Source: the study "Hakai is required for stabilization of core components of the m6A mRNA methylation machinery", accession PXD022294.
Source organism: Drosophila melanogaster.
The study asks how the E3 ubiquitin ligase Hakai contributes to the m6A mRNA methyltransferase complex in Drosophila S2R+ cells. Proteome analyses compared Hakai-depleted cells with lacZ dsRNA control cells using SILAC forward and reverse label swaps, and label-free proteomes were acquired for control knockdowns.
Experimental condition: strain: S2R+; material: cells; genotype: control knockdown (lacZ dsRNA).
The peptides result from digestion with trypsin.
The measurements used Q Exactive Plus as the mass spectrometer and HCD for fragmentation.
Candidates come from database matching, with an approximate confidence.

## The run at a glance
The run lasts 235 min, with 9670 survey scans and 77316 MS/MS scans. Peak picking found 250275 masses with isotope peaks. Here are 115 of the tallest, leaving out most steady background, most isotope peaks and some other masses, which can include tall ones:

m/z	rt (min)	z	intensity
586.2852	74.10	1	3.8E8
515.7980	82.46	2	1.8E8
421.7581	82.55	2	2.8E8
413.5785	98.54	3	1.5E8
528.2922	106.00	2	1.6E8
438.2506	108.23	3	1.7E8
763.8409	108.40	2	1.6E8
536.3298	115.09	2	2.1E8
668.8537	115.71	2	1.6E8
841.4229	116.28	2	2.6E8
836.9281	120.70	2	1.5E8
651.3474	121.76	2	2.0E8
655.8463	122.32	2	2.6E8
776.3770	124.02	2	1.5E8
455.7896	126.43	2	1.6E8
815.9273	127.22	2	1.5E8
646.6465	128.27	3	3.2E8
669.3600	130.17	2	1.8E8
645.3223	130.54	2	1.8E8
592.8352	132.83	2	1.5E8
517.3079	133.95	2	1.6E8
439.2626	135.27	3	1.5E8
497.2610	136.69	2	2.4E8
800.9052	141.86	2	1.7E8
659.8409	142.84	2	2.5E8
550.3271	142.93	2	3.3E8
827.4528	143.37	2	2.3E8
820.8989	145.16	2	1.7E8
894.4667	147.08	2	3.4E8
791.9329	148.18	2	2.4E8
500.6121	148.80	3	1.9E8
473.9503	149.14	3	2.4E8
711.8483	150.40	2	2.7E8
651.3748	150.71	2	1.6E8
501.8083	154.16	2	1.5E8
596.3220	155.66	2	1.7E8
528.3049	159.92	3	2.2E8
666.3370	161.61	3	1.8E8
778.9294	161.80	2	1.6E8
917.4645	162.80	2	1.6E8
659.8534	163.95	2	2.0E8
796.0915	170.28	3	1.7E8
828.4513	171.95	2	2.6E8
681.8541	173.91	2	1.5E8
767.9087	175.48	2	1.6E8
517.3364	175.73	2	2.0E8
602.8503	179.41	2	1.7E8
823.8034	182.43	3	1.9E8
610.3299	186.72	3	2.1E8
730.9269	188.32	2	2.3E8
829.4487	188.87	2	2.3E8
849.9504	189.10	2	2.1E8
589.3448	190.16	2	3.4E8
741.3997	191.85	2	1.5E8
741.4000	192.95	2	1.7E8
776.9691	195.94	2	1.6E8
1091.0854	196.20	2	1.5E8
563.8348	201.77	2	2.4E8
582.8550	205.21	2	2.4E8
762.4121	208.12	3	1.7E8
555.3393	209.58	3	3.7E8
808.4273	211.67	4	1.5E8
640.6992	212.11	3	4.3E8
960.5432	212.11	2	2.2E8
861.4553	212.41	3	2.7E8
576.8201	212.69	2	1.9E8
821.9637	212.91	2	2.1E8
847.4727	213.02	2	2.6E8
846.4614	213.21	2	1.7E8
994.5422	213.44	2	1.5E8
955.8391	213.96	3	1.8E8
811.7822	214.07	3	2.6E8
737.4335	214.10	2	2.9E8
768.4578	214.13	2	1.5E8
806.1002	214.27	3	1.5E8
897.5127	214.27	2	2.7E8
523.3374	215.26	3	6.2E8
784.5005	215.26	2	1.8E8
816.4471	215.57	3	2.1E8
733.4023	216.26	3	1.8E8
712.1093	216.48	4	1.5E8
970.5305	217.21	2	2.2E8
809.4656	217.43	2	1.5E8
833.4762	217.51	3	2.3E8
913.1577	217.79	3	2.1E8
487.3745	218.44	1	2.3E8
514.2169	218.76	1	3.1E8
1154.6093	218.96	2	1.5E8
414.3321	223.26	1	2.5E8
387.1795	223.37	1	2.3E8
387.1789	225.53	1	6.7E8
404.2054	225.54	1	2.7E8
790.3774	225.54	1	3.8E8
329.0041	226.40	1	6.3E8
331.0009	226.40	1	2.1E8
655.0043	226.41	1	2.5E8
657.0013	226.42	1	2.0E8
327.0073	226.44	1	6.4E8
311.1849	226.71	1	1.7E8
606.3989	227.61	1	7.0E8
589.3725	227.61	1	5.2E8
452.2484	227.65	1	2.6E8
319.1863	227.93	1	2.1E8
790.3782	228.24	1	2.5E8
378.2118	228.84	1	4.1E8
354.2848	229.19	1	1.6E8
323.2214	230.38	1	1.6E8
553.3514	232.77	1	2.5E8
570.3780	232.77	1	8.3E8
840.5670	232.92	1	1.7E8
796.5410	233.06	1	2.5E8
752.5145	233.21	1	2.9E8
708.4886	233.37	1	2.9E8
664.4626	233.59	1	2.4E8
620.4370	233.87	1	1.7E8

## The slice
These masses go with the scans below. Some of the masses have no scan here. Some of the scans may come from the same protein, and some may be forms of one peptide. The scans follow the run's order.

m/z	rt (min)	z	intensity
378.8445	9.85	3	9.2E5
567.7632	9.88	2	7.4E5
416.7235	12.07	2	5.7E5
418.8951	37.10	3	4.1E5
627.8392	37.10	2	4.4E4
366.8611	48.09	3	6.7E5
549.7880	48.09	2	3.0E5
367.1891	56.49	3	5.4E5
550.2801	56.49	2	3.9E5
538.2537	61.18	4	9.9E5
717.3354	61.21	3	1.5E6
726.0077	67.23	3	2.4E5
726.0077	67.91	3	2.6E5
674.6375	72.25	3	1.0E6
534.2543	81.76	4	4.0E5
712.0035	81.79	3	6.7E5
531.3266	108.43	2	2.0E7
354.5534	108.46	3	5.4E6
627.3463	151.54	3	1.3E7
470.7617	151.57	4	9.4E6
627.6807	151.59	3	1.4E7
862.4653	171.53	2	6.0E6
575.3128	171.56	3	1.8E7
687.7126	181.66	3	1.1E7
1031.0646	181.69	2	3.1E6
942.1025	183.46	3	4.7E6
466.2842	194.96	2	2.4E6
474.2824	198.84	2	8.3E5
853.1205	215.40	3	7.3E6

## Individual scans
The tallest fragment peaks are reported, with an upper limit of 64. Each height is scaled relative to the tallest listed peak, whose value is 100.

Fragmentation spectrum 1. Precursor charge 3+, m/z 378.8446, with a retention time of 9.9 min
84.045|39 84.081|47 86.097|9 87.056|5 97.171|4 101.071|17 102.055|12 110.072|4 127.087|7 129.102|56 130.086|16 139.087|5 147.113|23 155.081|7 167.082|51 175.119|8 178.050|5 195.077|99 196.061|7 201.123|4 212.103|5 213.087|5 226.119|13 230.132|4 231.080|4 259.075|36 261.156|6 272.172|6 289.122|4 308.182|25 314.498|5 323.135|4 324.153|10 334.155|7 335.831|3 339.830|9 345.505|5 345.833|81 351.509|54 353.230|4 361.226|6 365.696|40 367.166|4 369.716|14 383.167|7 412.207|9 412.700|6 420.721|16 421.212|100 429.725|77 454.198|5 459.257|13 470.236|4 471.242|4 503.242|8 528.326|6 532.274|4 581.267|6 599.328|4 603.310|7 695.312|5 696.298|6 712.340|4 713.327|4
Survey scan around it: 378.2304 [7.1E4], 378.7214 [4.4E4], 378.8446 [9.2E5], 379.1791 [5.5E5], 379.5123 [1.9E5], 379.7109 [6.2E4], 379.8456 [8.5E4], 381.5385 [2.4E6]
Matched peaks:
  421.21 y7-NH3 2+
  429.73 y7 2+
  129.10 y1-H2O
  84.08 immonium K-NH3
  365.70 y6 2+
  84.05 immonium E-H2O
  259.08 b2-H2O
  308.18 y5 2+
  147.11 y1
  101.07 immonium Q
  130.09 y1-NH3
  420.72 y7-H2O 2+
  459.26 y4
  102.06 a1
  503.24 y8 2+
  261.16 y2
  87.06 immonium N
  213.09 b2-CH4SO
  230.13 y4 2+
  471.24 y8-CH4SO 2+
  470.24 int(DRPT)
  335.83 y8 3+
Suggested sequence: EM(+15.99)QDRPTNK (confidence 99%)
Protein: ATP-binding cassette sub-family F member 1 (Dmel\CG1703, Q9VYW4)

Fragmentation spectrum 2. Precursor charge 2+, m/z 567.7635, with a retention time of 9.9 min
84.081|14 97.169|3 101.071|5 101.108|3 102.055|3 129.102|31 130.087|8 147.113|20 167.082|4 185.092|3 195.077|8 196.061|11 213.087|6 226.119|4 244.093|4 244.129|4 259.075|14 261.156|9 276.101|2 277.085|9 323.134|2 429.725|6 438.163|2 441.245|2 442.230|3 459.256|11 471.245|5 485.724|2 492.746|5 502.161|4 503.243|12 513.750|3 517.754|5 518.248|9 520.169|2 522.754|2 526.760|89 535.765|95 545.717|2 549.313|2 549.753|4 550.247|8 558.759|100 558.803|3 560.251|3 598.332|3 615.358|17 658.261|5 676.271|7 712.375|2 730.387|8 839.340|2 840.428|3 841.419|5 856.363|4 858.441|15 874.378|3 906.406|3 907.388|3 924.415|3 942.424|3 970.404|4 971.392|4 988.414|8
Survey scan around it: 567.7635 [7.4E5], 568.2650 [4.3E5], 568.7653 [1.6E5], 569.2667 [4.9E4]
The same neutral mass as scan 1, at another charge and at about the same time. The peaks in common include scan 1's y1, y2, y4, y7 2+ and y8 2+.
Matched peaks:
  558.76 prec-H2O 2+
  535.77 prec-CH4SO 2+
  129.10 y1-H2O
  147.11 y1
  615.36 y5
  858.44 y7
  259.08 b2-H2O
  84.08 immonium K-NH3
  503.24 y8 2+
  459.26 y4
  277.09 b2
  261.16 y2
  730.39 y6
  988.41 b8
  130.09 y1-NH3
  676.27 b5
  429.73 y7 2+
  213.09 b2-CH4SO
  658.26 b5-H2O
  101.07 immonium Q
  471.25 y8-CH4SO 2+
  841.42 y7-NH3
  856.36 b7-H2O
  971.39 b8-NH3
  244.13 y2-NH3
  244.09 int(QD)
  502.16 b4-H2O
  970.40 b8-H2O
  102.06 a1
  874.38 b7
  840.43 y7-H2O
  924.42 b8-CH4SO
  442.23 y4-NH3
  101.11 immonium K
  598.33 y5-NH3
  520.17 b4
  441.25 y4-H2O
  712.38 y6-H2O
  276.10 int(M(+15.99)Q)
Suggested sequence: EM(+15.99)QDRPTNK (confidence 99%)
Protein: ATP-binding cassette sub-family F member 1 (Dmel\CG1703, Q9VYW4)

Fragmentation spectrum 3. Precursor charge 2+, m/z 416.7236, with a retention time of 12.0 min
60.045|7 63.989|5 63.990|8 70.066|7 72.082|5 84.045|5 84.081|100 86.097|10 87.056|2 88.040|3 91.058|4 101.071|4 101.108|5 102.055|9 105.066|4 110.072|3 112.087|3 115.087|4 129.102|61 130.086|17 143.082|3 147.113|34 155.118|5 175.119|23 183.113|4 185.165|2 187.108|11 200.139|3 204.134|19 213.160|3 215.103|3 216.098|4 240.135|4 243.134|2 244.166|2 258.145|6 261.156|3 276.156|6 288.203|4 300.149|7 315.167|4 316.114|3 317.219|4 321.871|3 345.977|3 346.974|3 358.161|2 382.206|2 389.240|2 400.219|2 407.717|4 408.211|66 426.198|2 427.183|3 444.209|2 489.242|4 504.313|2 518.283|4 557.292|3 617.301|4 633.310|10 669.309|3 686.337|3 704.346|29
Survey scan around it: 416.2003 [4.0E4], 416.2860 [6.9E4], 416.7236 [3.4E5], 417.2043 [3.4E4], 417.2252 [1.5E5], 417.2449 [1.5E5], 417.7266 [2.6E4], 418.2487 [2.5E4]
Matched peaks:
  84.08 immonium K-NH3
  408.21 prec-NH3 2+
  129.10 y1-H2O
  147.11 y1
  704.35 y6
  130.09 y1-NH3
  86.10 immonium L/I
  633.31 y5
  102.06 immonium E
  276.16 y2
  258.15 y2-H2O
  84.05 immonium E-H2O
  101.11 a1
  315.17 b3
  407.72 prec-H2O 2+
  183.11 b2-NH3
  518.28 y4
  427.18 b4-NH3
  686.34 b6
  88.04 immonium D
  557.29 b5
  200.14 b2
  669.31 b6-NH3
  316.11 int(ADE)
  389.24 y3
  426.20 b4-H2O
  358.16 int(DEL)
  444.21 b4
Suggested sequence: KADELEK (confidence 99%)
Protein: ATP-binding cassette sub-family F member 1 (Dmel\CG1703, Q9VYW4)

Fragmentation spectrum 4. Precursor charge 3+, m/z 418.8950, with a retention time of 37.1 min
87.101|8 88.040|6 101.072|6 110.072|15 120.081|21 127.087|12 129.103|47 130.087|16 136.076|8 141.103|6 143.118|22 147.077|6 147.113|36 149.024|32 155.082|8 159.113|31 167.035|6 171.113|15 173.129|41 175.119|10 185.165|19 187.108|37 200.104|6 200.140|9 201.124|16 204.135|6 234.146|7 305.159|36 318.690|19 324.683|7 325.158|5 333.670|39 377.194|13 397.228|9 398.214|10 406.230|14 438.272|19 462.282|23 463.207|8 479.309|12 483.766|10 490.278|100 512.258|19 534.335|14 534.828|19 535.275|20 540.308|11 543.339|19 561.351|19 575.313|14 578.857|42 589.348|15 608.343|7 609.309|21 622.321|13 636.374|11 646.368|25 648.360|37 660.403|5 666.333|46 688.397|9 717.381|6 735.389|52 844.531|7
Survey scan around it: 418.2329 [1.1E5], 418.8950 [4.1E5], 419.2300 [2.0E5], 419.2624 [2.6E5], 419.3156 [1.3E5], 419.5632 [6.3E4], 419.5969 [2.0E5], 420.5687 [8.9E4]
Matched peaks:
  490.28 b4
  129.10 y1-H2O
  666.33 y7
  333.67 y7 2+
  187.11 y2-NH3
  147.11 y1
  305.16 y6 2+
  646.37 b6
  462.28 a4
  609.31 y6
  512.26 y5
  561.35 a5
  130.09 y1-NH3
  110.07 immonium H
  589.35 b5
  377.19 b3
  398.21 y4
  136.08 immonium Y
  463.21 int(PNGHG)
  204.14 y2
  325.16 y7-NH3 2+
Suggested sequence: RYGLVGPNGHGK (confidence 99%)
Protein: ATP-binding cassette sub-family F member 1 (Dmel\CG1703, Q9VYW4)
Likely co-fragmented peptide: VSIETASK, charge 2, m/z 417.73; its peaks: y2 234.15, y4 406.23, y5 535.28, y6 648.36, y7 735.39

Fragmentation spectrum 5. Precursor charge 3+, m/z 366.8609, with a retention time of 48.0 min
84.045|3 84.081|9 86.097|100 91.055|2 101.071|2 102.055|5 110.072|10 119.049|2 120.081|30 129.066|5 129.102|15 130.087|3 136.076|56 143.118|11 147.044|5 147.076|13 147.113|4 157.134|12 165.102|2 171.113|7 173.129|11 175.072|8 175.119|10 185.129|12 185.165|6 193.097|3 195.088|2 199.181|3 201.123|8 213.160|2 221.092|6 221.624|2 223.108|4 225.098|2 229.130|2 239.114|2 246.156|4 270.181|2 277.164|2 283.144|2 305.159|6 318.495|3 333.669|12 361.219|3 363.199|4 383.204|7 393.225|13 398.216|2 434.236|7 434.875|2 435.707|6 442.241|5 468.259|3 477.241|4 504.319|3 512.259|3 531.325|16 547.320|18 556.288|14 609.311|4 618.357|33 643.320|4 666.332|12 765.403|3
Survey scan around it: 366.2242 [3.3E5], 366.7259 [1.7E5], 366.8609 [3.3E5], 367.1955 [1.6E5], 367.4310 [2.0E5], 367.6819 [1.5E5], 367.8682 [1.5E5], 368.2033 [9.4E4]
Compared with scan 4, the neutral mass is about 156.10 Da lighter. Recurring here: scan 4's y1, y4, y5, y6, y6 2+, y7 and y7 2+. Shifted by that mass: that scan's b3 to 221.09 (b2 here).
Matched peaks:
  86.10 immonium L/I
  136.08 immonium Y
  129.10 y1-H2O
  666.33 y7
  333.67 y7 2+
  143.12 int(GL-CO)
  110.07 immonium H
  84.08 immonium K-NH3
  171.11 int(GL)
  383.20 y8 2+
  221.09 b2
  305.16 y6 2+
  185.17 int(LV-CO)
  609.31 y6
  147.11 y1
  765.40 y8
  193.10 a2
  468.26 y10 2+
  512.26 y5
  130.09 y1-NH3
  195.09 int(GH)
  398.22 y4
  213.16 int(LV)
  270.18 int(GLV)
Suggested sequence: YGLVGPNGHGK (confidence 99%)
Protein: ATP-binding cassette sub-family F member 1 (Dmel\CG1703, Q9VYW4)

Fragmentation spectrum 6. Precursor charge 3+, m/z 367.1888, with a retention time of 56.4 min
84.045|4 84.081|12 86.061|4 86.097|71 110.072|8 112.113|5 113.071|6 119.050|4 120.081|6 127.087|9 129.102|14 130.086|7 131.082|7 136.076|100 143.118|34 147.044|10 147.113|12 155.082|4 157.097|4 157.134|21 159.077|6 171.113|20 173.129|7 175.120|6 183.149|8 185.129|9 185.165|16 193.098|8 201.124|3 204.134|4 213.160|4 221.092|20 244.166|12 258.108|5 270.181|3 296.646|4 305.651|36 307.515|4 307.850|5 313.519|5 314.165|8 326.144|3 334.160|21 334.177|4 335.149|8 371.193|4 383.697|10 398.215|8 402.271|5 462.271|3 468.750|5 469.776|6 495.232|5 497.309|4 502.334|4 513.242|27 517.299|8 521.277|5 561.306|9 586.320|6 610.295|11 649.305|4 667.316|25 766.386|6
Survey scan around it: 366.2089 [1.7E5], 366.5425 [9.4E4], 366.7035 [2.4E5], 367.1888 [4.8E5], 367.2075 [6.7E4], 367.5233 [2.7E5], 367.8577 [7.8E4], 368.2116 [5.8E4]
Compared with scan 5, the neutral mass is about 0.98 Da heavier. The peaks in common include scan 5's b2, y1 and y4. Moved by the same mass, divided by the ion's charge: scan 5's y5 to 513.24, y6 to 610.30, y6 2+ to 305.65, y7 to 667.32, y7 2+ to 334.16.
Matched peaks:
  136.08 immonium Y
  86.10 immonium L/I
  305.65 y6 2+
  143.12 int(GL-CO)
  513.24 y5
  667.32 y7
  334.16 y7 2+
  171.11 int(GL)
  221.09 b2
  185.17 int(LV-CO)
  129.10 y1-H2O
  84.08 immonium K-NH3
  147.11 y1
  610.30 y6
  383.70 y8 2+
  127.09 int(GP-CO)
  398.22 y4
  193.10 a2
  110.07 immonium H
  130.09 y1-NH3
  766.39 y8
  468.75 y10 2+
  204.13 y2
  334.18 b3
  213.16 int(LV)
  157.10 int(VG)
  155.08 int(GP)
  270.18 int(GLV)
Suggested sequence: YGLVGPN(+0.98)GHGK (confidence 99%)
Protein: ATP-binding cassette sub-family F member 1 (Dmel\CG1703, Q9VYW4)

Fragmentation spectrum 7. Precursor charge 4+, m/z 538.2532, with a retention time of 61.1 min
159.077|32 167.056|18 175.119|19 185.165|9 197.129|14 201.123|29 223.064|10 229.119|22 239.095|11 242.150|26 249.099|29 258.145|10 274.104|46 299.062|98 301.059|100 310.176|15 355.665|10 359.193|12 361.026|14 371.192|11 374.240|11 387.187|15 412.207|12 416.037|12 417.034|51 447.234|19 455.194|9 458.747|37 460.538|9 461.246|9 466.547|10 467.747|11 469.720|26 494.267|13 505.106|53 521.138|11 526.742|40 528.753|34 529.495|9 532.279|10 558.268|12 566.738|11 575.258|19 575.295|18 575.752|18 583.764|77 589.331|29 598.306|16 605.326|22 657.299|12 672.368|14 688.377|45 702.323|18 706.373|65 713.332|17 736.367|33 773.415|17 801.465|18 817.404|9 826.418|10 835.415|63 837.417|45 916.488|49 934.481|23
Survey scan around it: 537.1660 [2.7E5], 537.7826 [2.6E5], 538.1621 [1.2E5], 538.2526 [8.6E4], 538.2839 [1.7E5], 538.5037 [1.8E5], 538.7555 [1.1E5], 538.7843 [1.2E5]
Matched peaks:
  583.76 b12 2+
  837.42 y7
  526.74 b11 2+
  736.37 y6
  589.33 y5
  469.72 b10 2+
  773.42 y7-CH4SO
  672.37 y6-CH4SO
  657.30 b13 2+
  412.21 b9 2+
  374.24 y3
  258.15 y2-NH3
  355.67 b8 2+
Suggested sequence: KGGAGHSDLDNNFTM(+15.99)SQVQK (confidence 90%)
Protein: ATP-binding cassette sub-family F member 1 (Dmel\CG1703, Q9VYW4)

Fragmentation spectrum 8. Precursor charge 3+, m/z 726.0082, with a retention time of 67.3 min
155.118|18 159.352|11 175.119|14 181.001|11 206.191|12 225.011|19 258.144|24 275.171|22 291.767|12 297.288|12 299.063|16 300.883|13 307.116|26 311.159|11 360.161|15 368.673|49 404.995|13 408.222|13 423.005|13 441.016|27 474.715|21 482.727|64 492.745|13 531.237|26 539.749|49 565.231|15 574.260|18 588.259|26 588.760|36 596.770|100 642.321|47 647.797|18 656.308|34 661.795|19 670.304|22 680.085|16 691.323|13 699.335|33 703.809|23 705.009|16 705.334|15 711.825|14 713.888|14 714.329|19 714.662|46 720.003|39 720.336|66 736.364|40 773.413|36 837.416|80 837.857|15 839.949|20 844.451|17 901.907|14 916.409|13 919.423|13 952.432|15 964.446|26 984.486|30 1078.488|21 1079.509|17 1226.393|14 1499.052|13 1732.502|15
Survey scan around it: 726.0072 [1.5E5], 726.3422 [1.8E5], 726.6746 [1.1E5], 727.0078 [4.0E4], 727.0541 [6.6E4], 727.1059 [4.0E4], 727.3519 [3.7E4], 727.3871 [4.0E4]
Compared with scan 7, the neutral mass is about 26.02 Da heavier. Recurring here: scan 7's y6 and y7. Shifted by that mass, divided by the ion's charge: scan 7's b8 2+ to 368.67, b10 2+ to 482.73, b11 2+ to 539.75, b12 2+ to 596.77, b13 2+ to 670.30.
Matched peaks:
  596.77 b12 2+
  837.42 y7
  720.34 prec-NH3 3+
  482.73 b10 2+
  368.67 b8 2+
  539.75 b11 2+
  736.36 y6
  720.00 prec-H2O 3+
  773.41 y7-CH4SO
  588.76 b12-NH3 2+ M+1
  984.49 y8
  531.24 b11-NH3 2+
  964.45 b10
  588.26 b12-NH3 2+
  258.14 y2-NH3
  670.30 b13 2+
  275.17 y2
  1078.49 b11
  661.80 b13-NH3 2+
  155.12 b1
  360.16 b8-NH3 2+
  837.86 b16 2+
  711.83 b14-H2O 2+
  492.75 y8 2+
  311.16 b7 2+
Suggested sequence: (+26.02)-KGGAGHSDLDNNFTM(+15.99)SQVQK (confidence 90%)
Protein: ATP-binding cassette sub-family F member 1 (Dmel\CG1703, Q9VYW4)

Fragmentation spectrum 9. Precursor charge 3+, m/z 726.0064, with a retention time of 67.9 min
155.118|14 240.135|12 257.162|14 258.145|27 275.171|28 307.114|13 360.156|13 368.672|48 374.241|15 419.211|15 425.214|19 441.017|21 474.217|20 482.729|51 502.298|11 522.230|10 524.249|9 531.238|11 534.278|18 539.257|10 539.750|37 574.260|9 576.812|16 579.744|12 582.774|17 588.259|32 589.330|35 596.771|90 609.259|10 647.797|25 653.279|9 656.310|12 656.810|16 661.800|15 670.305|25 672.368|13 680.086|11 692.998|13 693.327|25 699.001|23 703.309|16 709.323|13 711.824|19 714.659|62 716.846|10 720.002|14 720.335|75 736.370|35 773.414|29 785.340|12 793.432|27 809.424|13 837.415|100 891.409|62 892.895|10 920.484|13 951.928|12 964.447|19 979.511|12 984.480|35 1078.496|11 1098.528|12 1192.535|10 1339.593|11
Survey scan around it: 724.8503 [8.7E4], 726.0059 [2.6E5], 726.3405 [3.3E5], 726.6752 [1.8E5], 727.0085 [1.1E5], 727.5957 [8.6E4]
The same precursor as scan 8. The peaks in common include scan 8's b11, b11 2+, b12 2+, b13 2+, y2, y6, y7 and y8.
Matched peaks:
  837.42 y7
  596.77 b12 2+
  720.34 prec-NH3 3+
  482.73 b10 2+
  368.67 b8 2+
  539.75 b11 2+
  589.33 y5
  736.37 y6
  984.48 y8
  588.26 b12-NH3 2+
  773.41 y7-CH4SO
  275.17 y2
  258.15 y2-NH3
  670.31 b13 2+
  474.22 b10-NH3 2+
  964.45 b10
  711.82 b14-H2O 2+
  425.21 b9 2+
  534.28 b6
  419.21 y7 2+
  374.24 y3
  720.00 prec-H2O 3+
  155.12 b1
  257.16 y2-H2O
  360.16 b8-NH3 2+
  672.37 y6-CH4SO
  920.48 y8-CH4SO
  1098.53 y9
  785.34 b15-H2O 2+
  1078.50 b11
  502.30 y4
  531.24 b11-NH3 2+
  1339.59 b13
  1192.54 b12
  892.90 b17-H2O 2+
Suggested sequence: (+26.02)-KGGAGHSDLDNNFTM(+15.99)SQVQK (confidence 90%)
Protein: ATP-binding cassette sub-family F member 1 (Dmel\CG1703, Q9VYW4)

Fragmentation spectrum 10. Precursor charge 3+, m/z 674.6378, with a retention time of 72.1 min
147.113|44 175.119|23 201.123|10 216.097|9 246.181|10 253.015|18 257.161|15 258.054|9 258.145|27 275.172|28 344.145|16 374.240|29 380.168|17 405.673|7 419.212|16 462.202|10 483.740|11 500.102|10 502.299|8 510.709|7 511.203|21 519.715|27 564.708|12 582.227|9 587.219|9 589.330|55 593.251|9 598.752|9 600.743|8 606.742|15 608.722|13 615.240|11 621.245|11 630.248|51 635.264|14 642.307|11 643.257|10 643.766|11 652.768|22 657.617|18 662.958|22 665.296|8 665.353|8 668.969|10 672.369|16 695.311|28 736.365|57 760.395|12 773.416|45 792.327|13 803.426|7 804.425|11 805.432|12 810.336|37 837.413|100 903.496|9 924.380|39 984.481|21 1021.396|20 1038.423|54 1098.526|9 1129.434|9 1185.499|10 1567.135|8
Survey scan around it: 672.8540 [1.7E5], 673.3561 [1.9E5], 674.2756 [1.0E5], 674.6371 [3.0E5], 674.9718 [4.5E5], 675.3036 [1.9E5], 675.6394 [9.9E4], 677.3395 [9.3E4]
Relative to scan 7, the neutral mass is about 128.09 Da lighter. Shared peaks include that scan's y3, y5, y6 and y7. Shifted by that mass, divided by the ion's charge: that scan's b10 2+ to 405.67 (b9 2+ here), b12 2+ to 519.72 (b11 2+ here), b13 2+ to 593.25 (b12 2+ here).
Matched peaks:
  837.41 y7
  736.37 y6
  589.33 y5
  1038.42 b11
  773.42 y7-CH4SO
  147.11 y1
  924.38 b10
  810.34 b9
  374.24 y3
  695.31 b8
  275.17 y2
  519.72 b11 2+
  258.15 y2-NH3
  984.48 y8
  511.20 b11-NH3 2+
  1021.40 b11-NH3
  380.17 b5
  672.37 y6-CH4SO
  344.15 int(DLD)
  419.21 y7 2+
  257.16 y2-H2O
  635.26 b13-NH3 2+
  792.33 b9-H2O
  483.74 y8-H2O 2+
  1185.50 b12
  462.20 int(M(+15.99)SQV)
  1098.53 y9
  216.10 int(SQ)
  582.23 b7
  593.25 b12 2+
  502.30 y4
  510.71 b11-H2O 2+
  405.67 b9 2+
Suggested sequence: GGAGHSDLDNNFTM(+15.99)SQVQK (confidence 99%)
Protein: ATP-binding cassette sub-family F member 1 (Dmel\CG1703, Q9VYW4)

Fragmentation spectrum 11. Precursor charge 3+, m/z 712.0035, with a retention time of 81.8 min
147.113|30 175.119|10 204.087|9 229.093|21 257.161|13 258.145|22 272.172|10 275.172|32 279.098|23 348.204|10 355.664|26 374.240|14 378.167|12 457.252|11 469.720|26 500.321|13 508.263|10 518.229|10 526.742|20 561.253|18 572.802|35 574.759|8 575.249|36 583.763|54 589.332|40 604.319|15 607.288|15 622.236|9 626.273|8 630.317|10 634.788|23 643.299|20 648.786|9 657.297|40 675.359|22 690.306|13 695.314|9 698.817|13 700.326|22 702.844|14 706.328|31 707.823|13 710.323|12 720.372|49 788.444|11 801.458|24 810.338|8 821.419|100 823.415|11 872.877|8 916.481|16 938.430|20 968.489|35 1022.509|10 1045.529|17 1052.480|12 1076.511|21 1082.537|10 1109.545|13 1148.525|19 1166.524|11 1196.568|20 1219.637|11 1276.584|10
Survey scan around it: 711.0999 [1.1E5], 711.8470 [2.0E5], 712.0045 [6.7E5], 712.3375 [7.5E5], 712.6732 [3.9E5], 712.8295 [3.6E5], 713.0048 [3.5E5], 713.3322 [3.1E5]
Against scan 7, the neutral mass is about 16.00 Da lighter. Shared peaks include that scan's b8 2+, b10 2+, b11 2+, b12 2+, b13 2+, y3 and y5. Shifted by that mass: scan 7's y6 to 720.37, y7 to 821.42.
Matched peaks:
  821.42 y7
  583.76 b12 2+
  720.37 y6
  589.33 y5
  657.30 b13 2+
  575.25 b12-NH3 2+
  968.49 y8
  275.17 y2
  706.33 prec-NH3 3+
  147.11 y1
  469.72 b10 2+
  355.66 b8 2+
  258.15 y2-NH3
  526.74 b11 2+
  938.43 b10
  1196.57 y10
  374.24 y3
  698.82 b14-H2O 2+
  257.16 y2-H2O
  707.82 b14 2+
  710.32 b8
  1052.48 b11
  1166.52 b12
  518.23 b11-NH3 2+
  508.26 b6
  1082.54 y9
  648.79 b13-NH3 2+
  574.76 b12-H2O 2+
Suggested sequence: KGGAGHSDLDNNFTMSQVQK (confidence 99%)
Protein: ATP-binding cassette sub-family F member 1 (Dmel\CG1703, Q9VYW4)
Likely co-fragmented peptide: NNSSSM(+15.99)IAFANPR, charge 2, m/z 712.83; its peaks: y1 175.12, b2 229.09, y2 272.17, y4 457.25, y5 604.32, y6 675.36, y7 788.44, y9 1022.51, y10 1109.55

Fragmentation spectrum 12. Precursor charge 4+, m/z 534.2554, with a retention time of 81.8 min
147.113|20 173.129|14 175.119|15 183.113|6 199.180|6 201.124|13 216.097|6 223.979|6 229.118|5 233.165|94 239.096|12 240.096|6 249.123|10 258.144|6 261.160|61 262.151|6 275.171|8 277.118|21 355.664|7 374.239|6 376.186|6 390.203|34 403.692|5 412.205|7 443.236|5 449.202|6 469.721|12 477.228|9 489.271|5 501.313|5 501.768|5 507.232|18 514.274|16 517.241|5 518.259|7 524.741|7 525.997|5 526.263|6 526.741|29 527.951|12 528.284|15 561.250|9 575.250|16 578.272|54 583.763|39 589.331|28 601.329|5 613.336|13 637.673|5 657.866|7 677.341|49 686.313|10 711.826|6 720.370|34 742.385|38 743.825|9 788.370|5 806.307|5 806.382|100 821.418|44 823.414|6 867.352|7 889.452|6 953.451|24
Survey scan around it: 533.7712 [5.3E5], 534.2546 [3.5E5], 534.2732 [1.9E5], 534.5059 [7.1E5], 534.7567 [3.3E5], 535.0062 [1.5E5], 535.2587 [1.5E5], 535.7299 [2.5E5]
The same neutral mass as scan 11, at another charge and at about the same time. The peaks in common include that scan's b11 2+, b12 2+, y1, y2, y3, y5, y6 and y7.
Matched peaks:
  806.38 b9-NH3
  578.27 b7-NH3
  821.42 y7
  583.76 b12 2+
  720.37 y6
  526.74 b11 2+
  589.33 y5
  147.11 y1
  575.25 b12-NH3 2+
  469.72 b10 2+
  275.17 y2
  412.21 b9 2+
  355.66 b8 2+
  823.41 b9
  258.14 y2-NH3
  374.24 y3
  403.69 b9-NH3 2+
Suggested sequence: KGGAGHSDLDNNFTMSQVQK (confidence 99%)
Protein: ATP-binding cassette sub-family F member 1 (Dmel\CG1703, Q9VYW4)

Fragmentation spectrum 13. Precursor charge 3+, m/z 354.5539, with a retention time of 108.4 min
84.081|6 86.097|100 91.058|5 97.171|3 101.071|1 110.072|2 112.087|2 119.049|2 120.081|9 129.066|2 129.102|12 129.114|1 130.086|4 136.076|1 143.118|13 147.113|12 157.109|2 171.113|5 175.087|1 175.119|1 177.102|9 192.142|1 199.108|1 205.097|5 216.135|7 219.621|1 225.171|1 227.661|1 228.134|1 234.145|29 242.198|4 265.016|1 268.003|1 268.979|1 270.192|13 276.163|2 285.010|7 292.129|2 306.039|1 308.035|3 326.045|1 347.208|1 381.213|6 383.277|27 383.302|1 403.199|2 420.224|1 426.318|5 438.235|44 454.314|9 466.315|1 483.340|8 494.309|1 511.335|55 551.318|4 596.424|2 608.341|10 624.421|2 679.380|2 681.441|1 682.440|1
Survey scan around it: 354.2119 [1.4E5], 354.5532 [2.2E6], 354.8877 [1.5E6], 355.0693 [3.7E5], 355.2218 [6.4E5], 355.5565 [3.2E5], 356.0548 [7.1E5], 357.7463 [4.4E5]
Matched peaks:
  86.10 immonium L/I
  511.34 b5
  438.24 y4
  234.15 y2
  383.28 b3
  270.19 b2
  143.12 int(GL-CO)
  147.11 y1
  129.10 y1-H2O
  608.34 y6
  120.08 immonium F
  177.10 int(GF-CO)
  454.31 b4
  483.34 a5
  216.14 y2-H2O
  84.08 immonium K-NH3
  381.21 y3
  205.10 int(GF)
  171.11 int(GL)
  426.32 a4
  551.32 y5
  242.20 a2
  130.09 y1-NH3
  112.09 immonium R-NH3
  276.16 y5 2+
  679.38 y7
  624.42 b6
  596.42 a6
  292.13 int(GFS)
  129.07 int(AG)
  228.13 int(GLG)
  420.22 y4-H2O
  494.31 b5-NH3
  129.11 a1
  192.14 b3 2+
  219.62 y4 2+
  227.66 b4 2+
  101.07 int(AG-CO)
  681.44 b7
Suggested sequence: RILAGLGFSK (confidence 99%)
Protein: ATP-binding cassette sub-family F member 1 (Dmel\CG1703, Q9VYW4)

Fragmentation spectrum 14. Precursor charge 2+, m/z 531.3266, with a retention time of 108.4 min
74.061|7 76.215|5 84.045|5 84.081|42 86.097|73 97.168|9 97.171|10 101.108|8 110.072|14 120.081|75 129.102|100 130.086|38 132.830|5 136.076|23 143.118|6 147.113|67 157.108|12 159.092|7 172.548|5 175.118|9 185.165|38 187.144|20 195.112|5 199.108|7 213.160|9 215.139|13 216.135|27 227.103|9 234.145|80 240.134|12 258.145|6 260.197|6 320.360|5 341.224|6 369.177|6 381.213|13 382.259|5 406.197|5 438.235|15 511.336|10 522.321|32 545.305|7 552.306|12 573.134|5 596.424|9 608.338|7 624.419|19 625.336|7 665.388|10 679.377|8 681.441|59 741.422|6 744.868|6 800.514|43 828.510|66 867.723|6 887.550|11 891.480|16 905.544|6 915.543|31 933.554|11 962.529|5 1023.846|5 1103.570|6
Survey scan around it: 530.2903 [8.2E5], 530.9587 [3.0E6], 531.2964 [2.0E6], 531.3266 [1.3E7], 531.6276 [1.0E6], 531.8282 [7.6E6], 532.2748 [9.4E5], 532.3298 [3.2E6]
Same neutral mass as scan 13, at another charge and at about the same time. Shared peaks include that scan's b6, b7, y1, y2, y3, y4, y6 and y7.
Matched peaks:
  129.10 y1-H2O
  234.15 y2
  120.08 immonium F
  86.10 immonium L/I
  147.11 y1
  828.51 b8
  681.44 b7
  800.51 a8
  84.08 immonium K-NH3
  130.09 y1-NH3
  522.32 prec-H2O 2+
  915.54 b9
  216.14 y2-H2O
  624.42 b6
  438.24 y4
  381.21 y3
  887.55 a9
  511.34 b5
  596.42 a6
  679.38 y7
  101.11 immonium K
  608.34 y6
  341.22 b7 2+
  905.54 y9
Suggested sequence: RILAGLGFSK (confidence 99%)
Protein: ATP-binding cassette sub-family F member 1 (Dmel\CG1703, Q9VYW4)

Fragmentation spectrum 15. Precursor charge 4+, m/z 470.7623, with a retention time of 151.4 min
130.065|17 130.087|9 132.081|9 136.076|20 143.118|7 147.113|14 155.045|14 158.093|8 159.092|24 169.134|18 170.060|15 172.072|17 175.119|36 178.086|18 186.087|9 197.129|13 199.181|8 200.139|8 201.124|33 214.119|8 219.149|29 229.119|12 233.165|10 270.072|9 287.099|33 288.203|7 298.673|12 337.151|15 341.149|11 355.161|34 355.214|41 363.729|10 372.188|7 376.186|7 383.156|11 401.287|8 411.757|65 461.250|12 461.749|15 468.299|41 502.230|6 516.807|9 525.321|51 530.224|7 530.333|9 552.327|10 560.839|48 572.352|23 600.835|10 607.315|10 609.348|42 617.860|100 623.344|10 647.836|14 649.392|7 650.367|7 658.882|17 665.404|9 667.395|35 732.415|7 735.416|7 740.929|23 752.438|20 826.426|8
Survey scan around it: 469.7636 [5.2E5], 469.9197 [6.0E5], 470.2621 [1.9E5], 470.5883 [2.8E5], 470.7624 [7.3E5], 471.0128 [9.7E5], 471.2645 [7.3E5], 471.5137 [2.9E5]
Matched peaks:
  617.86 y11 2+
  411.76 y7 2+
  525.32 y9 2+
  560.84 y10 2+
  609.35 y11-NH3 2+
  468.30 y8 2+
  355.21 y6 2+
  175.12 y1
  667.40 y12 2+
  287.10 b3
  201.12 int(DL-CO)
  740.93 y13 2+
  172.07 b2
  658.88 y12-NH3 2+
  155.05 b2-NH3
  229.12 int(DL)
  298.67 y5 2+
  383.16 b4-NH3
  552.33 y10-NH3 2+
  516.81 y9-NH3 2+
  270.07 b3-NH3
  186.09 int(NA)
  130.09 y3 3+
  158.09 y1-NH3
  214.12 int(VN)
  530.22 b5-NH3
  732.42 y13-NH3 2+
  376.19 int(DLF)
Suggested sequence: GNDLFVNANLLIAHGRR (confidence 99%)
Protein: ATP-binding cassette sub-family F member 1 (Dmel\CG1703, Q9VYW4)

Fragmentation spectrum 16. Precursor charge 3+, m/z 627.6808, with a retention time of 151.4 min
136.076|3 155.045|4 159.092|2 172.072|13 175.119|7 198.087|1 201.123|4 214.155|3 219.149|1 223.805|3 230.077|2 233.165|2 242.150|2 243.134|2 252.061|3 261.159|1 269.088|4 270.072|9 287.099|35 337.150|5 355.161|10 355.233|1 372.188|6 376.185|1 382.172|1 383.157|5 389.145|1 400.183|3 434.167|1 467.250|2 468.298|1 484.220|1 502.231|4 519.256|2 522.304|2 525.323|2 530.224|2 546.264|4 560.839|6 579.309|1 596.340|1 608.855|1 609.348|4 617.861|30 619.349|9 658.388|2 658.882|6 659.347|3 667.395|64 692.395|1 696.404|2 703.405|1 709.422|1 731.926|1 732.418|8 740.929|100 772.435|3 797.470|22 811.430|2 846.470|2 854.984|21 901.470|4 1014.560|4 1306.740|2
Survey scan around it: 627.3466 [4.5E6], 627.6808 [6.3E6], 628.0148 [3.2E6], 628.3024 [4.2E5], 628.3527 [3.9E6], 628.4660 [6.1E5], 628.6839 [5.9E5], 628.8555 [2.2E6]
Matched peaks:
  740.93 y13 2+
  667.40 y12 2+
  287.10 b3
  617.86 y11 2+
  797.47 y14 2+
  854.98 y15 2+
  172.07 b2
  270.07 b3-NH3
  732.42 y13-NH3 2+
  175.12 y1
  560.84 y10 2+
  658.88 y12-NH3 2+
  372.19 a4
  383.16 b4-NH3
  269.09 b3-H2O
  609.35 y11-NH3 2+
  155.05 b2-NH3
  400.18 b4
  230.08 int(ND)
  233.17 int(LF-CO)
  525.32 y9 2+
  846.47 y15-NH3 2+
  530.22 b5-NH3
  692.40 y6-NH3
  261.16 int(LF)
  376.19 int(DLF)
  382.17 b4-H2O
  579.31 y5-NH3
  468.30 y8 2+
  596.34 y5
  709.42 y6
Suggested sequence: GNDLFVNANLLIAHGRR via the M+1 peak (confidence 99%)
Protein: ATP-binding cassette sub-family F member 1 (Dmel\CG1703, Q9VYW4)

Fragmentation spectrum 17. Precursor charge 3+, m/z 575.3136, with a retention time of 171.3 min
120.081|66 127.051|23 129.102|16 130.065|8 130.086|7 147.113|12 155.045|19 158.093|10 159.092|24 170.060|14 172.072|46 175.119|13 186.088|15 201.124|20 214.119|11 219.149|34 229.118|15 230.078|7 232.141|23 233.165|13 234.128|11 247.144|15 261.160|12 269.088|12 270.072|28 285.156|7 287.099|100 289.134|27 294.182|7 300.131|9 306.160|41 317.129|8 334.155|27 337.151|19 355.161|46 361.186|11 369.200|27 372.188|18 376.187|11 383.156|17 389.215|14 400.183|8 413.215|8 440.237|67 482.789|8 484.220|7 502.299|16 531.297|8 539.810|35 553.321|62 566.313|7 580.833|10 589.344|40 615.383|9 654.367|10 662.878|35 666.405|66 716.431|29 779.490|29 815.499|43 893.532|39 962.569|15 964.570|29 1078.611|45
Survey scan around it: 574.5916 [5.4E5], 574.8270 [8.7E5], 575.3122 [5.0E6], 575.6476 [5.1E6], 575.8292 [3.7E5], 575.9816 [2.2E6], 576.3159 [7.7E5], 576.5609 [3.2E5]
Against scan 15, the neutral mass is about 156.10 Da lighter. Recurring here: that scan's b2, b3 and y1. Shifted by that mass, divided by the ion's charge: that scan's y10 2+ to 482.79 (y9 2+ here), y11 2+ to 539.81 (y10 2+ here), y12 2+ to 589.34 (y11 2+ here), y13 2+ to 662.88 (y12 2+ here).
Matched peaks:
  287.10 b3
  440.24 y4
  120.08 immonium F
  666.41 y6
  553.32 y5
  172.07 b2
  1078.61 y10
  589.34 y11 2+
  893.53 y8
  662.88 y12 2+
  539.81 y10 2+
  219.15 int(FV-CO)
  964.57 y9
  779.49 y7
  270.07 b3-NH3
  369.20 y3
  232.14 y2
  201.12 int(DL-CO)
  155.05 b2-NH3
  372.19 a4
  383.16 b4-NH3
  229.12 int(DL)
  247.14 int(FV)
  186.09 int(NA)
  233.17 int(LF-CO)
  175.12 y1
  261.16 int(LF)
  269.09 b3-H2O
  361.19 int(FVN)
  214.12 int(VN)
  376.19 int(DLF)
  158.09 y1-NH3
  580.83 y11-NH3 2+
  654.37 y12-NH3 2+
  300.13 int(NAN)
  413.22 int(NANL)
  400.18 b4
  531.30 y10-NH3 2+
  482.79 y9 2+
  230.08 int(ND)
  285.16 int(VNA)
Suggested sequence: GNDLFVNANLLIAHGR (confidence 99%)
Protein: ATP-binding cassette sub-family F member 1 (Dmel\CG1703, Q9VYW4)
Likely co-fragmented peptide: WFVTILNQK, charge 2, m/z 574.83; its peaks: y1 147.11, b2 334.16, y3 389.22, y4 502.30, y5 615.38, y6 716.43, y7 815.50, y8 962.57

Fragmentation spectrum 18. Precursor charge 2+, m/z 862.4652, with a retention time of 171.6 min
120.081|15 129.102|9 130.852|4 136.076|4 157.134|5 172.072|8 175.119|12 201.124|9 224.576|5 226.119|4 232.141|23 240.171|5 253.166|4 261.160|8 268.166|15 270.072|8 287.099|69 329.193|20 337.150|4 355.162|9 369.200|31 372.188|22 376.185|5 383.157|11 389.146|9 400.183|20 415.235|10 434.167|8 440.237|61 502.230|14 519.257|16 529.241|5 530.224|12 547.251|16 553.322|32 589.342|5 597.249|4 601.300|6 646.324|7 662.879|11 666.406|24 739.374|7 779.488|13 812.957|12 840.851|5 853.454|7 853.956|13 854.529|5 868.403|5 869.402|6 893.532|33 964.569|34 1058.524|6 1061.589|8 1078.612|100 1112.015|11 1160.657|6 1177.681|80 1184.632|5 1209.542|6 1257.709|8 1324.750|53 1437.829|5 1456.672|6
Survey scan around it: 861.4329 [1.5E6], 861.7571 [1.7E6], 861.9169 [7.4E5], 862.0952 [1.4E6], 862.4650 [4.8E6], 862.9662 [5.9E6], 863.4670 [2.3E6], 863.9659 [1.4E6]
The same neutral mass as scan 17, in a different charge state and at about the same time. The peaks in common include scan 17's y5, y6, y7, y8, y9, y10, y11 2+ and y12 2+.
Matched peaks:
  1078.61 y10
  1177.68 y11
  287.10 b3
  440.24 y4
  1324.75 y12
  964.57 y9
  893.53 y8
  553.32 y5
  369.20 y3
  666.41 y6
  232.14 y2
  372.19 a4
  400.18 b4
  547.25 b5
  519.26 a5
  120.08 immonium F
  779.49 y7
  853.96 prec-NH3 2+
  175.12 y1
  530.22 b5-NH3
  662.88 y12 2+
  383.16 b4-NH3
  172.07 b2
  261.16 int(LF)
  270.07 b3-NH3
  1061.59 y10-NH3
  646.32 b6
  853.45 prec-H2O 2+
  1160.66 y11-NH3
  1058.52 b10
  529.24 b5-H2O
  589.34 y11 2+
  376.19 int(DLF)
  1437.83 y13
Suggested sequence: GNDLFVNANLLIAHGR (confidence 99%)
Protein: ATP-binding cassette sub-family F member 1 (Dmel\CG1703, Q9VYW4)

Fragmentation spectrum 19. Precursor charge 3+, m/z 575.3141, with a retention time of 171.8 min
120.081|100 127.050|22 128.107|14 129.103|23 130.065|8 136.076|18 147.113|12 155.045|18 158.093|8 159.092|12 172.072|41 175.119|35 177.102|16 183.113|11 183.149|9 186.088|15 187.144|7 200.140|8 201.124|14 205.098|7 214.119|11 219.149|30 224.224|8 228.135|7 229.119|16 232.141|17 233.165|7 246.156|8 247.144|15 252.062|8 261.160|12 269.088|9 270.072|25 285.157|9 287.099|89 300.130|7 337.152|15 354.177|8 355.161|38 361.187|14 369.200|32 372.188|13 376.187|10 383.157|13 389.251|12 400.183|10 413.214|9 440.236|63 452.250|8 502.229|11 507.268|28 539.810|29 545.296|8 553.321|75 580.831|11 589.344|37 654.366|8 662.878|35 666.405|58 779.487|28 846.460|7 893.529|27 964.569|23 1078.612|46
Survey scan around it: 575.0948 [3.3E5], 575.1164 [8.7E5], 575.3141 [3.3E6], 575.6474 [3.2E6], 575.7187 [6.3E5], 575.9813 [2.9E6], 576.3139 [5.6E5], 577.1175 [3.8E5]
The same precursor as scan 17 and at about the same time. Recurring here: that scan's y6, y7, y8, y9, y10, y10 2+, y11 2+ and y12 2+.
Matched peaks:
  120.08 immonium F
  287.10 b3
  553.32 y5
  440.24 y4
  666.41 y6
  1078.61 y10
  172.07 b2
  589.34 y11 2+
  175.12 y1
  662.88 y12 2+
  369.20 y3
  219.15 int(FV-CO)
  539.81 y10 2+
  779.49 y7
  893.53 y8
  270.07 b3-NH3
  964.57 y9
  155.05 b2-NH3
  232.14 y2
  229.12 int(DL)
  247.14 int(FV)
  186.09 int(NA)
  201.12 int(DL-CO)
  361.19 int(FVN)
  372.19 a4
  383.16 b4-NH3
  261.16 int(LF)
  580.83 y11-NH3 2+
  214.12 int(VN)
  376.19 int(DLF)
  400.18 b4
  413.21 int(NANL)
  285.16 int(VNA)
  269.09 b3-H2O
  200.14 int(NL-CO)
  654.37 y12-NH3 2+
  158.09 y1-NH3
  233.17 int(LF-CO)
  300.13 int(NAN)
  228.14 int(NL)
Suggested sequence: GNDLFVNANLLIAHGR (confidence 99%)
Protein: ATP-binding cassette sub-family F member 1 (Dmel\CG1703, Q9VYW4)

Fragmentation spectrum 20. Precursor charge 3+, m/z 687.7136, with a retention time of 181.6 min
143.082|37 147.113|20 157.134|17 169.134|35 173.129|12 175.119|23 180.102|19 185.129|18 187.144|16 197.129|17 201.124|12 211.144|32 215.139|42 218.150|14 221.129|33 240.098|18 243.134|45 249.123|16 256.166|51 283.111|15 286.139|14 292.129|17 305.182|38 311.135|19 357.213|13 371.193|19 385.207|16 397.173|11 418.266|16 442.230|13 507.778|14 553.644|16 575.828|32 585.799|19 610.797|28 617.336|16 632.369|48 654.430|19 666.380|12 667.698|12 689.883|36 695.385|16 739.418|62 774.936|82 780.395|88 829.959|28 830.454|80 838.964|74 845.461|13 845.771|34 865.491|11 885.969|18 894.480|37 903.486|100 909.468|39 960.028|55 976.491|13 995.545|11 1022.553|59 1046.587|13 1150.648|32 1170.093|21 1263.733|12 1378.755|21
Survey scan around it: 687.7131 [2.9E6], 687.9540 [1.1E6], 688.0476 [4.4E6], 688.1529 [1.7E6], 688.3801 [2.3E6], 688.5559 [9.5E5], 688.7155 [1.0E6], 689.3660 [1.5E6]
Matched peaks:
  903.49 y16 2+
  780.40 b8-H2O
  774.94 y14 2+
  830.45 y15-NH3 2+
  838.96 y15 2+
  739.42 y13 2+
  1022.55 y9
  960.03 y17 2+
  256.17 b3
  632.37 y11 2+
  243.13 int(LE)
  215.14 int(TI)
  909.47 y8
  305.18 y3
  143.08 b2
  894.48 y16-H2O 2+
  689.88 y12 2+
  221.13 int(FT-CO)
  575.83 y10 2+
  1150.65 y10
  829.96 y15-H2O 2+
  1378.76 y12
  147.11 y1
  371.19 int(LEQ)
  185.13 int(AL)
  197.13 int(TI-H2O)
  157.13 int(AL-CO)
  385.21 b4
  187.14 int(TI-CO)
  249.12 int(FT)
  418.27 y4
  218.15 y2
  286.14 int(AVD)
  357.21 a4
  442.23 int(ALEQ)
  666.38 y6
  1263.73 y11
  201.12 y2-NH3
  995.55 y18 2+
Suggested sequence: AALEQAVDIKIENFTISAK (confidence 99%)
Protein: ATP-binding cassette sub-family F member 1 (Dmel\CG1703, Q9VYW4)

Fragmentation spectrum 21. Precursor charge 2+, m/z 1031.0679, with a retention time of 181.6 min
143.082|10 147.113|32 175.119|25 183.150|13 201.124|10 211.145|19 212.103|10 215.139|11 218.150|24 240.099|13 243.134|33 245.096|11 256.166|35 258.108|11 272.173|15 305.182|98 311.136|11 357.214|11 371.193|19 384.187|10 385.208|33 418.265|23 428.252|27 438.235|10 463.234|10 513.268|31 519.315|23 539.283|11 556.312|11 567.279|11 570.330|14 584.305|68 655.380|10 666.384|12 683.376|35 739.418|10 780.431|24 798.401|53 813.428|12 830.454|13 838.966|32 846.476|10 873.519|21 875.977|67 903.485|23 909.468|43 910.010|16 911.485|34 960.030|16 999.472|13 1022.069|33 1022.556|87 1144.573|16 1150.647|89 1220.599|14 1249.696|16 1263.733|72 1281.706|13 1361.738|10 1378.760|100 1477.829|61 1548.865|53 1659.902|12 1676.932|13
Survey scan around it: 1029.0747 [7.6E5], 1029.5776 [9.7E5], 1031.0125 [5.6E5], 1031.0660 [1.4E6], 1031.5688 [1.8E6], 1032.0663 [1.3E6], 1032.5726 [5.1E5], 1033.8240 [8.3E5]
Same neutral mass as scan 20, at another charge and at about the same time. Recurring here: scan 20's y9, y10, y11, y12, y13 2+, y15 2+, y16 2+ and y17 2+.
Matched peaks:
  1378.76 y12
  305.18 y3
  1150.65 y10
  1022.56 y9
  1263.73 y11
  584.31 b6
  1477.83 y13
  1548.87 y14
  798.40 b8
  909.47 y8
  683.38 b7
  256.17 b3
  911.49 b9
  243.13 int(LE)
  385.21 b4
  1022.07 prec-H2O 2+
  147.11 y1
  838.97 y15 2+
  513.27 b5
  218.15 y2
  780.43 y7
  903.49 y16 2+
  519.32 y5
  418.27 y4
  371.19 int(LEQ)
  960.03 y17 2+
  830.45 y15-NH3 2+
  1281.71 b12
  1676.93 y15
  240.10 int(EQ-H2O)
  1659.90 y15-NH3
  666.38 y6
  813.43 b15-H2O 2+
  215.14 int(TI)
  567.28 b6-NH3
  357.21 a4
  258.11 int(EQ)
  556.31 a6
  739.42 y13 2+
  143.08 b2
  655.38 a7
  1361.74 y12-NH3
  201.12 y2-NH3
Suggested sequence: AALEQAVDIKIENFTISAK (confidence 99%)
Protein: ATP-binding cassette sub-family F member 1 (Dmel\CG1703, Q9VYW4)

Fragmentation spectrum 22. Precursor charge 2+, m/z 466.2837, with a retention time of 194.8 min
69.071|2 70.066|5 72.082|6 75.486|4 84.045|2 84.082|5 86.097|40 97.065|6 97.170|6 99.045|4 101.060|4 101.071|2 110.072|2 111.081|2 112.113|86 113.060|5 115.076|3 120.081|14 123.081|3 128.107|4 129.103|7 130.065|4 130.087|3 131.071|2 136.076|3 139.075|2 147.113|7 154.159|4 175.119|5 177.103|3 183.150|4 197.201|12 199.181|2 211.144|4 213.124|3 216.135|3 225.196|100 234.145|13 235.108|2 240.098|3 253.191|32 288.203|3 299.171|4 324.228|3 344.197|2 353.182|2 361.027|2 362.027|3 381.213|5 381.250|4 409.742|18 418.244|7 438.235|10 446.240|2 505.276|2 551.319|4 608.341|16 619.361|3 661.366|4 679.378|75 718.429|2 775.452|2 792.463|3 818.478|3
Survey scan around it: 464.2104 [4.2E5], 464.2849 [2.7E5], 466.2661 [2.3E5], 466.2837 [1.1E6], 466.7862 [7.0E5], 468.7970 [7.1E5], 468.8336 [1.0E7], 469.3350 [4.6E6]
Against scan 14, the neutral mass is about 130.09 Da lighter. Recurring here: that scan's y1, y2, y3, y4, y6 and y7. Moved by the same mass: that scan's b5 to 381.25 (b4 here).
Matched peaks:
  225.20 a2
  112.11 a1
  679.38 y7
  86.10 immonium L/I
  253.19 b2
  608.34 y6
  120.08 immonium F
  234.15 y2
  438.24 y4
  129.10 y1-H2O
  147.11 y1
  381.21 y3
  84.08 immonium K-NH3
  661.37 y7-H2O
  299.17 int(AGLG)
  381.25 b4
  551.32 y5
  324.23 b3
  792.46 y8
  216.14 y2-H2O
  130.09 y1-NH3
  235.11 int(FS)
Suggested sequence: (+26.02)-ILAGLGFSK (confidence 75%)
Protein: ATP-binding cassette sub-family F member 1 (Dmel\CG1703, Q9VYW4), if the peptide is right

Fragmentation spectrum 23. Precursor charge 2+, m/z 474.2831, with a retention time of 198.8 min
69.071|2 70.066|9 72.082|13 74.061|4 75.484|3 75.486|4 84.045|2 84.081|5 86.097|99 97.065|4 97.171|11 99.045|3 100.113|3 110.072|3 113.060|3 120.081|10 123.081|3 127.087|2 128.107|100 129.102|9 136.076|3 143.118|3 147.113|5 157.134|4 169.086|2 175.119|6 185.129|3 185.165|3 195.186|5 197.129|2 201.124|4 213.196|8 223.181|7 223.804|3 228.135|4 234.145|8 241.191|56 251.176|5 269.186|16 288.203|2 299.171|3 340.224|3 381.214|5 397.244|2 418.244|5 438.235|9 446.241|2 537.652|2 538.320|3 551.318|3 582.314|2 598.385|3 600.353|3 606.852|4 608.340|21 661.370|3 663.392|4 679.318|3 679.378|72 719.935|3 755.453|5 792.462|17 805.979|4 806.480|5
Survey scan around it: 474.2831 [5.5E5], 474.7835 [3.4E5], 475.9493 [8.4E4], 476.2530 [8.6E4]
Relative to scan 14, this peptide measures about 114.09 Da lighter. The peaks in common include scan 14's y1, y2, y3, y4, y6 and y7. Shifted by that mass: that scan's b5 to 397.24 (b4 here).
Matched peaks:
  128.11 a1
  86.10 immonium L/I
  679.38 y7
  241.19 a2
  608.34 y6
  792.46 y8
  269.19 b2
  120.08 immonium F
  438.24 y4
  129.10 y1-H2O
  234.15 y2
  84.08 immonium K-NH3
  381.21 y3
  147.11 y1
  251.18 b2-H2O
  157.13 int(LA-CO)
  228.14 int(GLG)
  185.13 int(LA)
  551.32 y5
  299.17 int(AGLG)
  661.37 y7-H2O
  340.22 b3
  397.24 b4
Suggested sequence: (+42.01)-ILAGLGFSK (confidence 80%)
Protein: ATP-binding cassette sub-family F member 1 (Dmel\CG1703, Q9VYW4), if the peptide is right

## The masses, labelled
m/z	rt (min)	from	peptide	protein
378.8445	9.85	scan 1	EM(+15.99)QDRPTNK	ATP-binding cassette sub-family F member 1 (Q9VYW4)
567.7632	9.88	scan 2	EM(+15.99)QDRPTNK	ATP-binding cassette sub-family F member 1 (Q9VYW4)
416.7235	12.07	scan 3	KADELEK	ATP-binding cassette sub-family F member 1 (Q9VYW4)
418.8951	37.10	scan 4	RYGLVGPNGHGK	ATP-binding cassette sub-family F member 1 (Q9VYW4)
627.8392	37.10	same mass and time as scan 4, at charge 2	RYGLVGPNGHGK	ATP-binding cassette sub-family F member 1 (Q9VYW4)
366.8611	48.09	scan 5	YGLVGPNGHGK	ATP-binding cassette sub-family F member 1 (Q9VYW4)
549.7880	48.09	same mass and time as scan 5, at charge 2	YGLVGPNGHGK	ATP-binding cassette sub-family F member 1 (Q9VYW4)
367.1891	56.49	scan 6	YGLVGPN(+0.98)GHGK	ATP-binding cassette sub-family F member 1 (Q9VYW4)
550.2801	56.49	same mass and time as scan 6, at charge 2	YGLVGPN(+0.98)GHGK	ATP-binding cassette sub-family F member 1 (Q9VYW4)
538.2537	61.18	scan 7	KGGAGHSDLDNNFTM(+15.99)SQVQK	ATP-binding cassette sub-family F member 1 (Q9VYW4)
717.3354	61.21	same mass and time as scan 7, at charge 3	KGGAGHSDLDNNFTM(+15.99)SQVQK	ATP-binding cassette sub-family F member 1 (Q9VYW4)
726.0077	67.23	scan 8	(+26.02)-KGGAGHSDLDNNFTM(+15.99)SQVQK	ATP-binding cassette sub-family F member 1 (Q9VYW4)
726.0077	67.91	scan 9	(+26.02)-KGGAGHSDLDNNFTM(+15.99)SQVQK	ATP-binding cassette sub-family F member 1 (Q9VYW4)
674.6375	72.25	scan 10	GGAGHSDLDNNFTM(+15.99)SQVQK	ATP-binding cassette sub-family F member 1 (Q9VYW4)
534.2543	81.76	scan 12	KGGAGHSDLDNNFTMSQVQK	ATP-binding cassette sub-family F member 1 (Q9VYW4)
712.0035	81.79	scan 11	KGGAGHSDLDNNFTMSQVQK	ATP-binding cassette sub-family F member 1 (Q9VYW4)
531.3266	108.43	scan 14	RILAGLGFSK	ATP-binding cassette sub-family F member 1 (Q9VYW4)
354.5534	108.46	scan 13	RILAGLGFSK	ATP-binding cassette sub-family F member 1 (Q9VYW4)
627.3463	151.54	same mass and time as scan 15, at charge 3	GNDLFVNANLLIAHGRR	ATP-binding cassette sub-family F member 1 (Q9VYW4)
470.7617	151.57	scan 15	GNDLFVNANLLIAHGRR	ATP-binding cassette sub-family F member 1 (Q9VYW4)
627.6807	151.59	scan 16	GNDLFVNANLLIAHGRR via the M+1 peak	ATP-binding cassette sub-family F member 1 (Q9VYW4)
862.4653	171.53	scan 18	GNDLFVNANLLIAHGR	ATP-binding cassette sub-family F member 1 (Q9VYW4)
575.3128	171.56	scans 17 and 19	GNDLFVNANLLIAHGR	ATP-binding cassette sub-family F member 1 (Q9VYW4)
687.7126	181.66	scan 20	AALEQAVDIKIENFTISAK	ATP-binding cassette sub-family F member 1 (Q9VYW4)
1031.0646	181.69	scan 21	AALEQAVDIKIENFTISAK	ATP-binding cassette sub-family F member 1 (Q9VYW4)
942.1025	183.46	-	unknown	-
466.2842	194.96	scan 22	(+26.02)-ILAGLGFSK (uncertain)	ATP-binding cassette sub-family F member 1 (Q9VYW4), if the peptide is right
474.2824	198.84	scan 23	(+42.01)-ILAGLGFSK (uncertain)	ATP-binding cassette sub-family F member 1 (Q9VYW4), if the peptide is right
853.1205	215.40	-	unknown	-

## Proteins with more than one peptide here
- Scans 1, 2, 3, 4, 5, 6, 7, 8, 9, 10, 11, 12, 13, 14, 15, 16, 17, 18, 19, 20 and 21: 10 peptides of ATP-binding cassette sub-family F member 1 (Dmel\CG1703, Q9VYW4). These scans cover residues 319-338, 344-390, 441-447 and 481-499 of its 901 residues. Scans 22 and 23 may belong here too.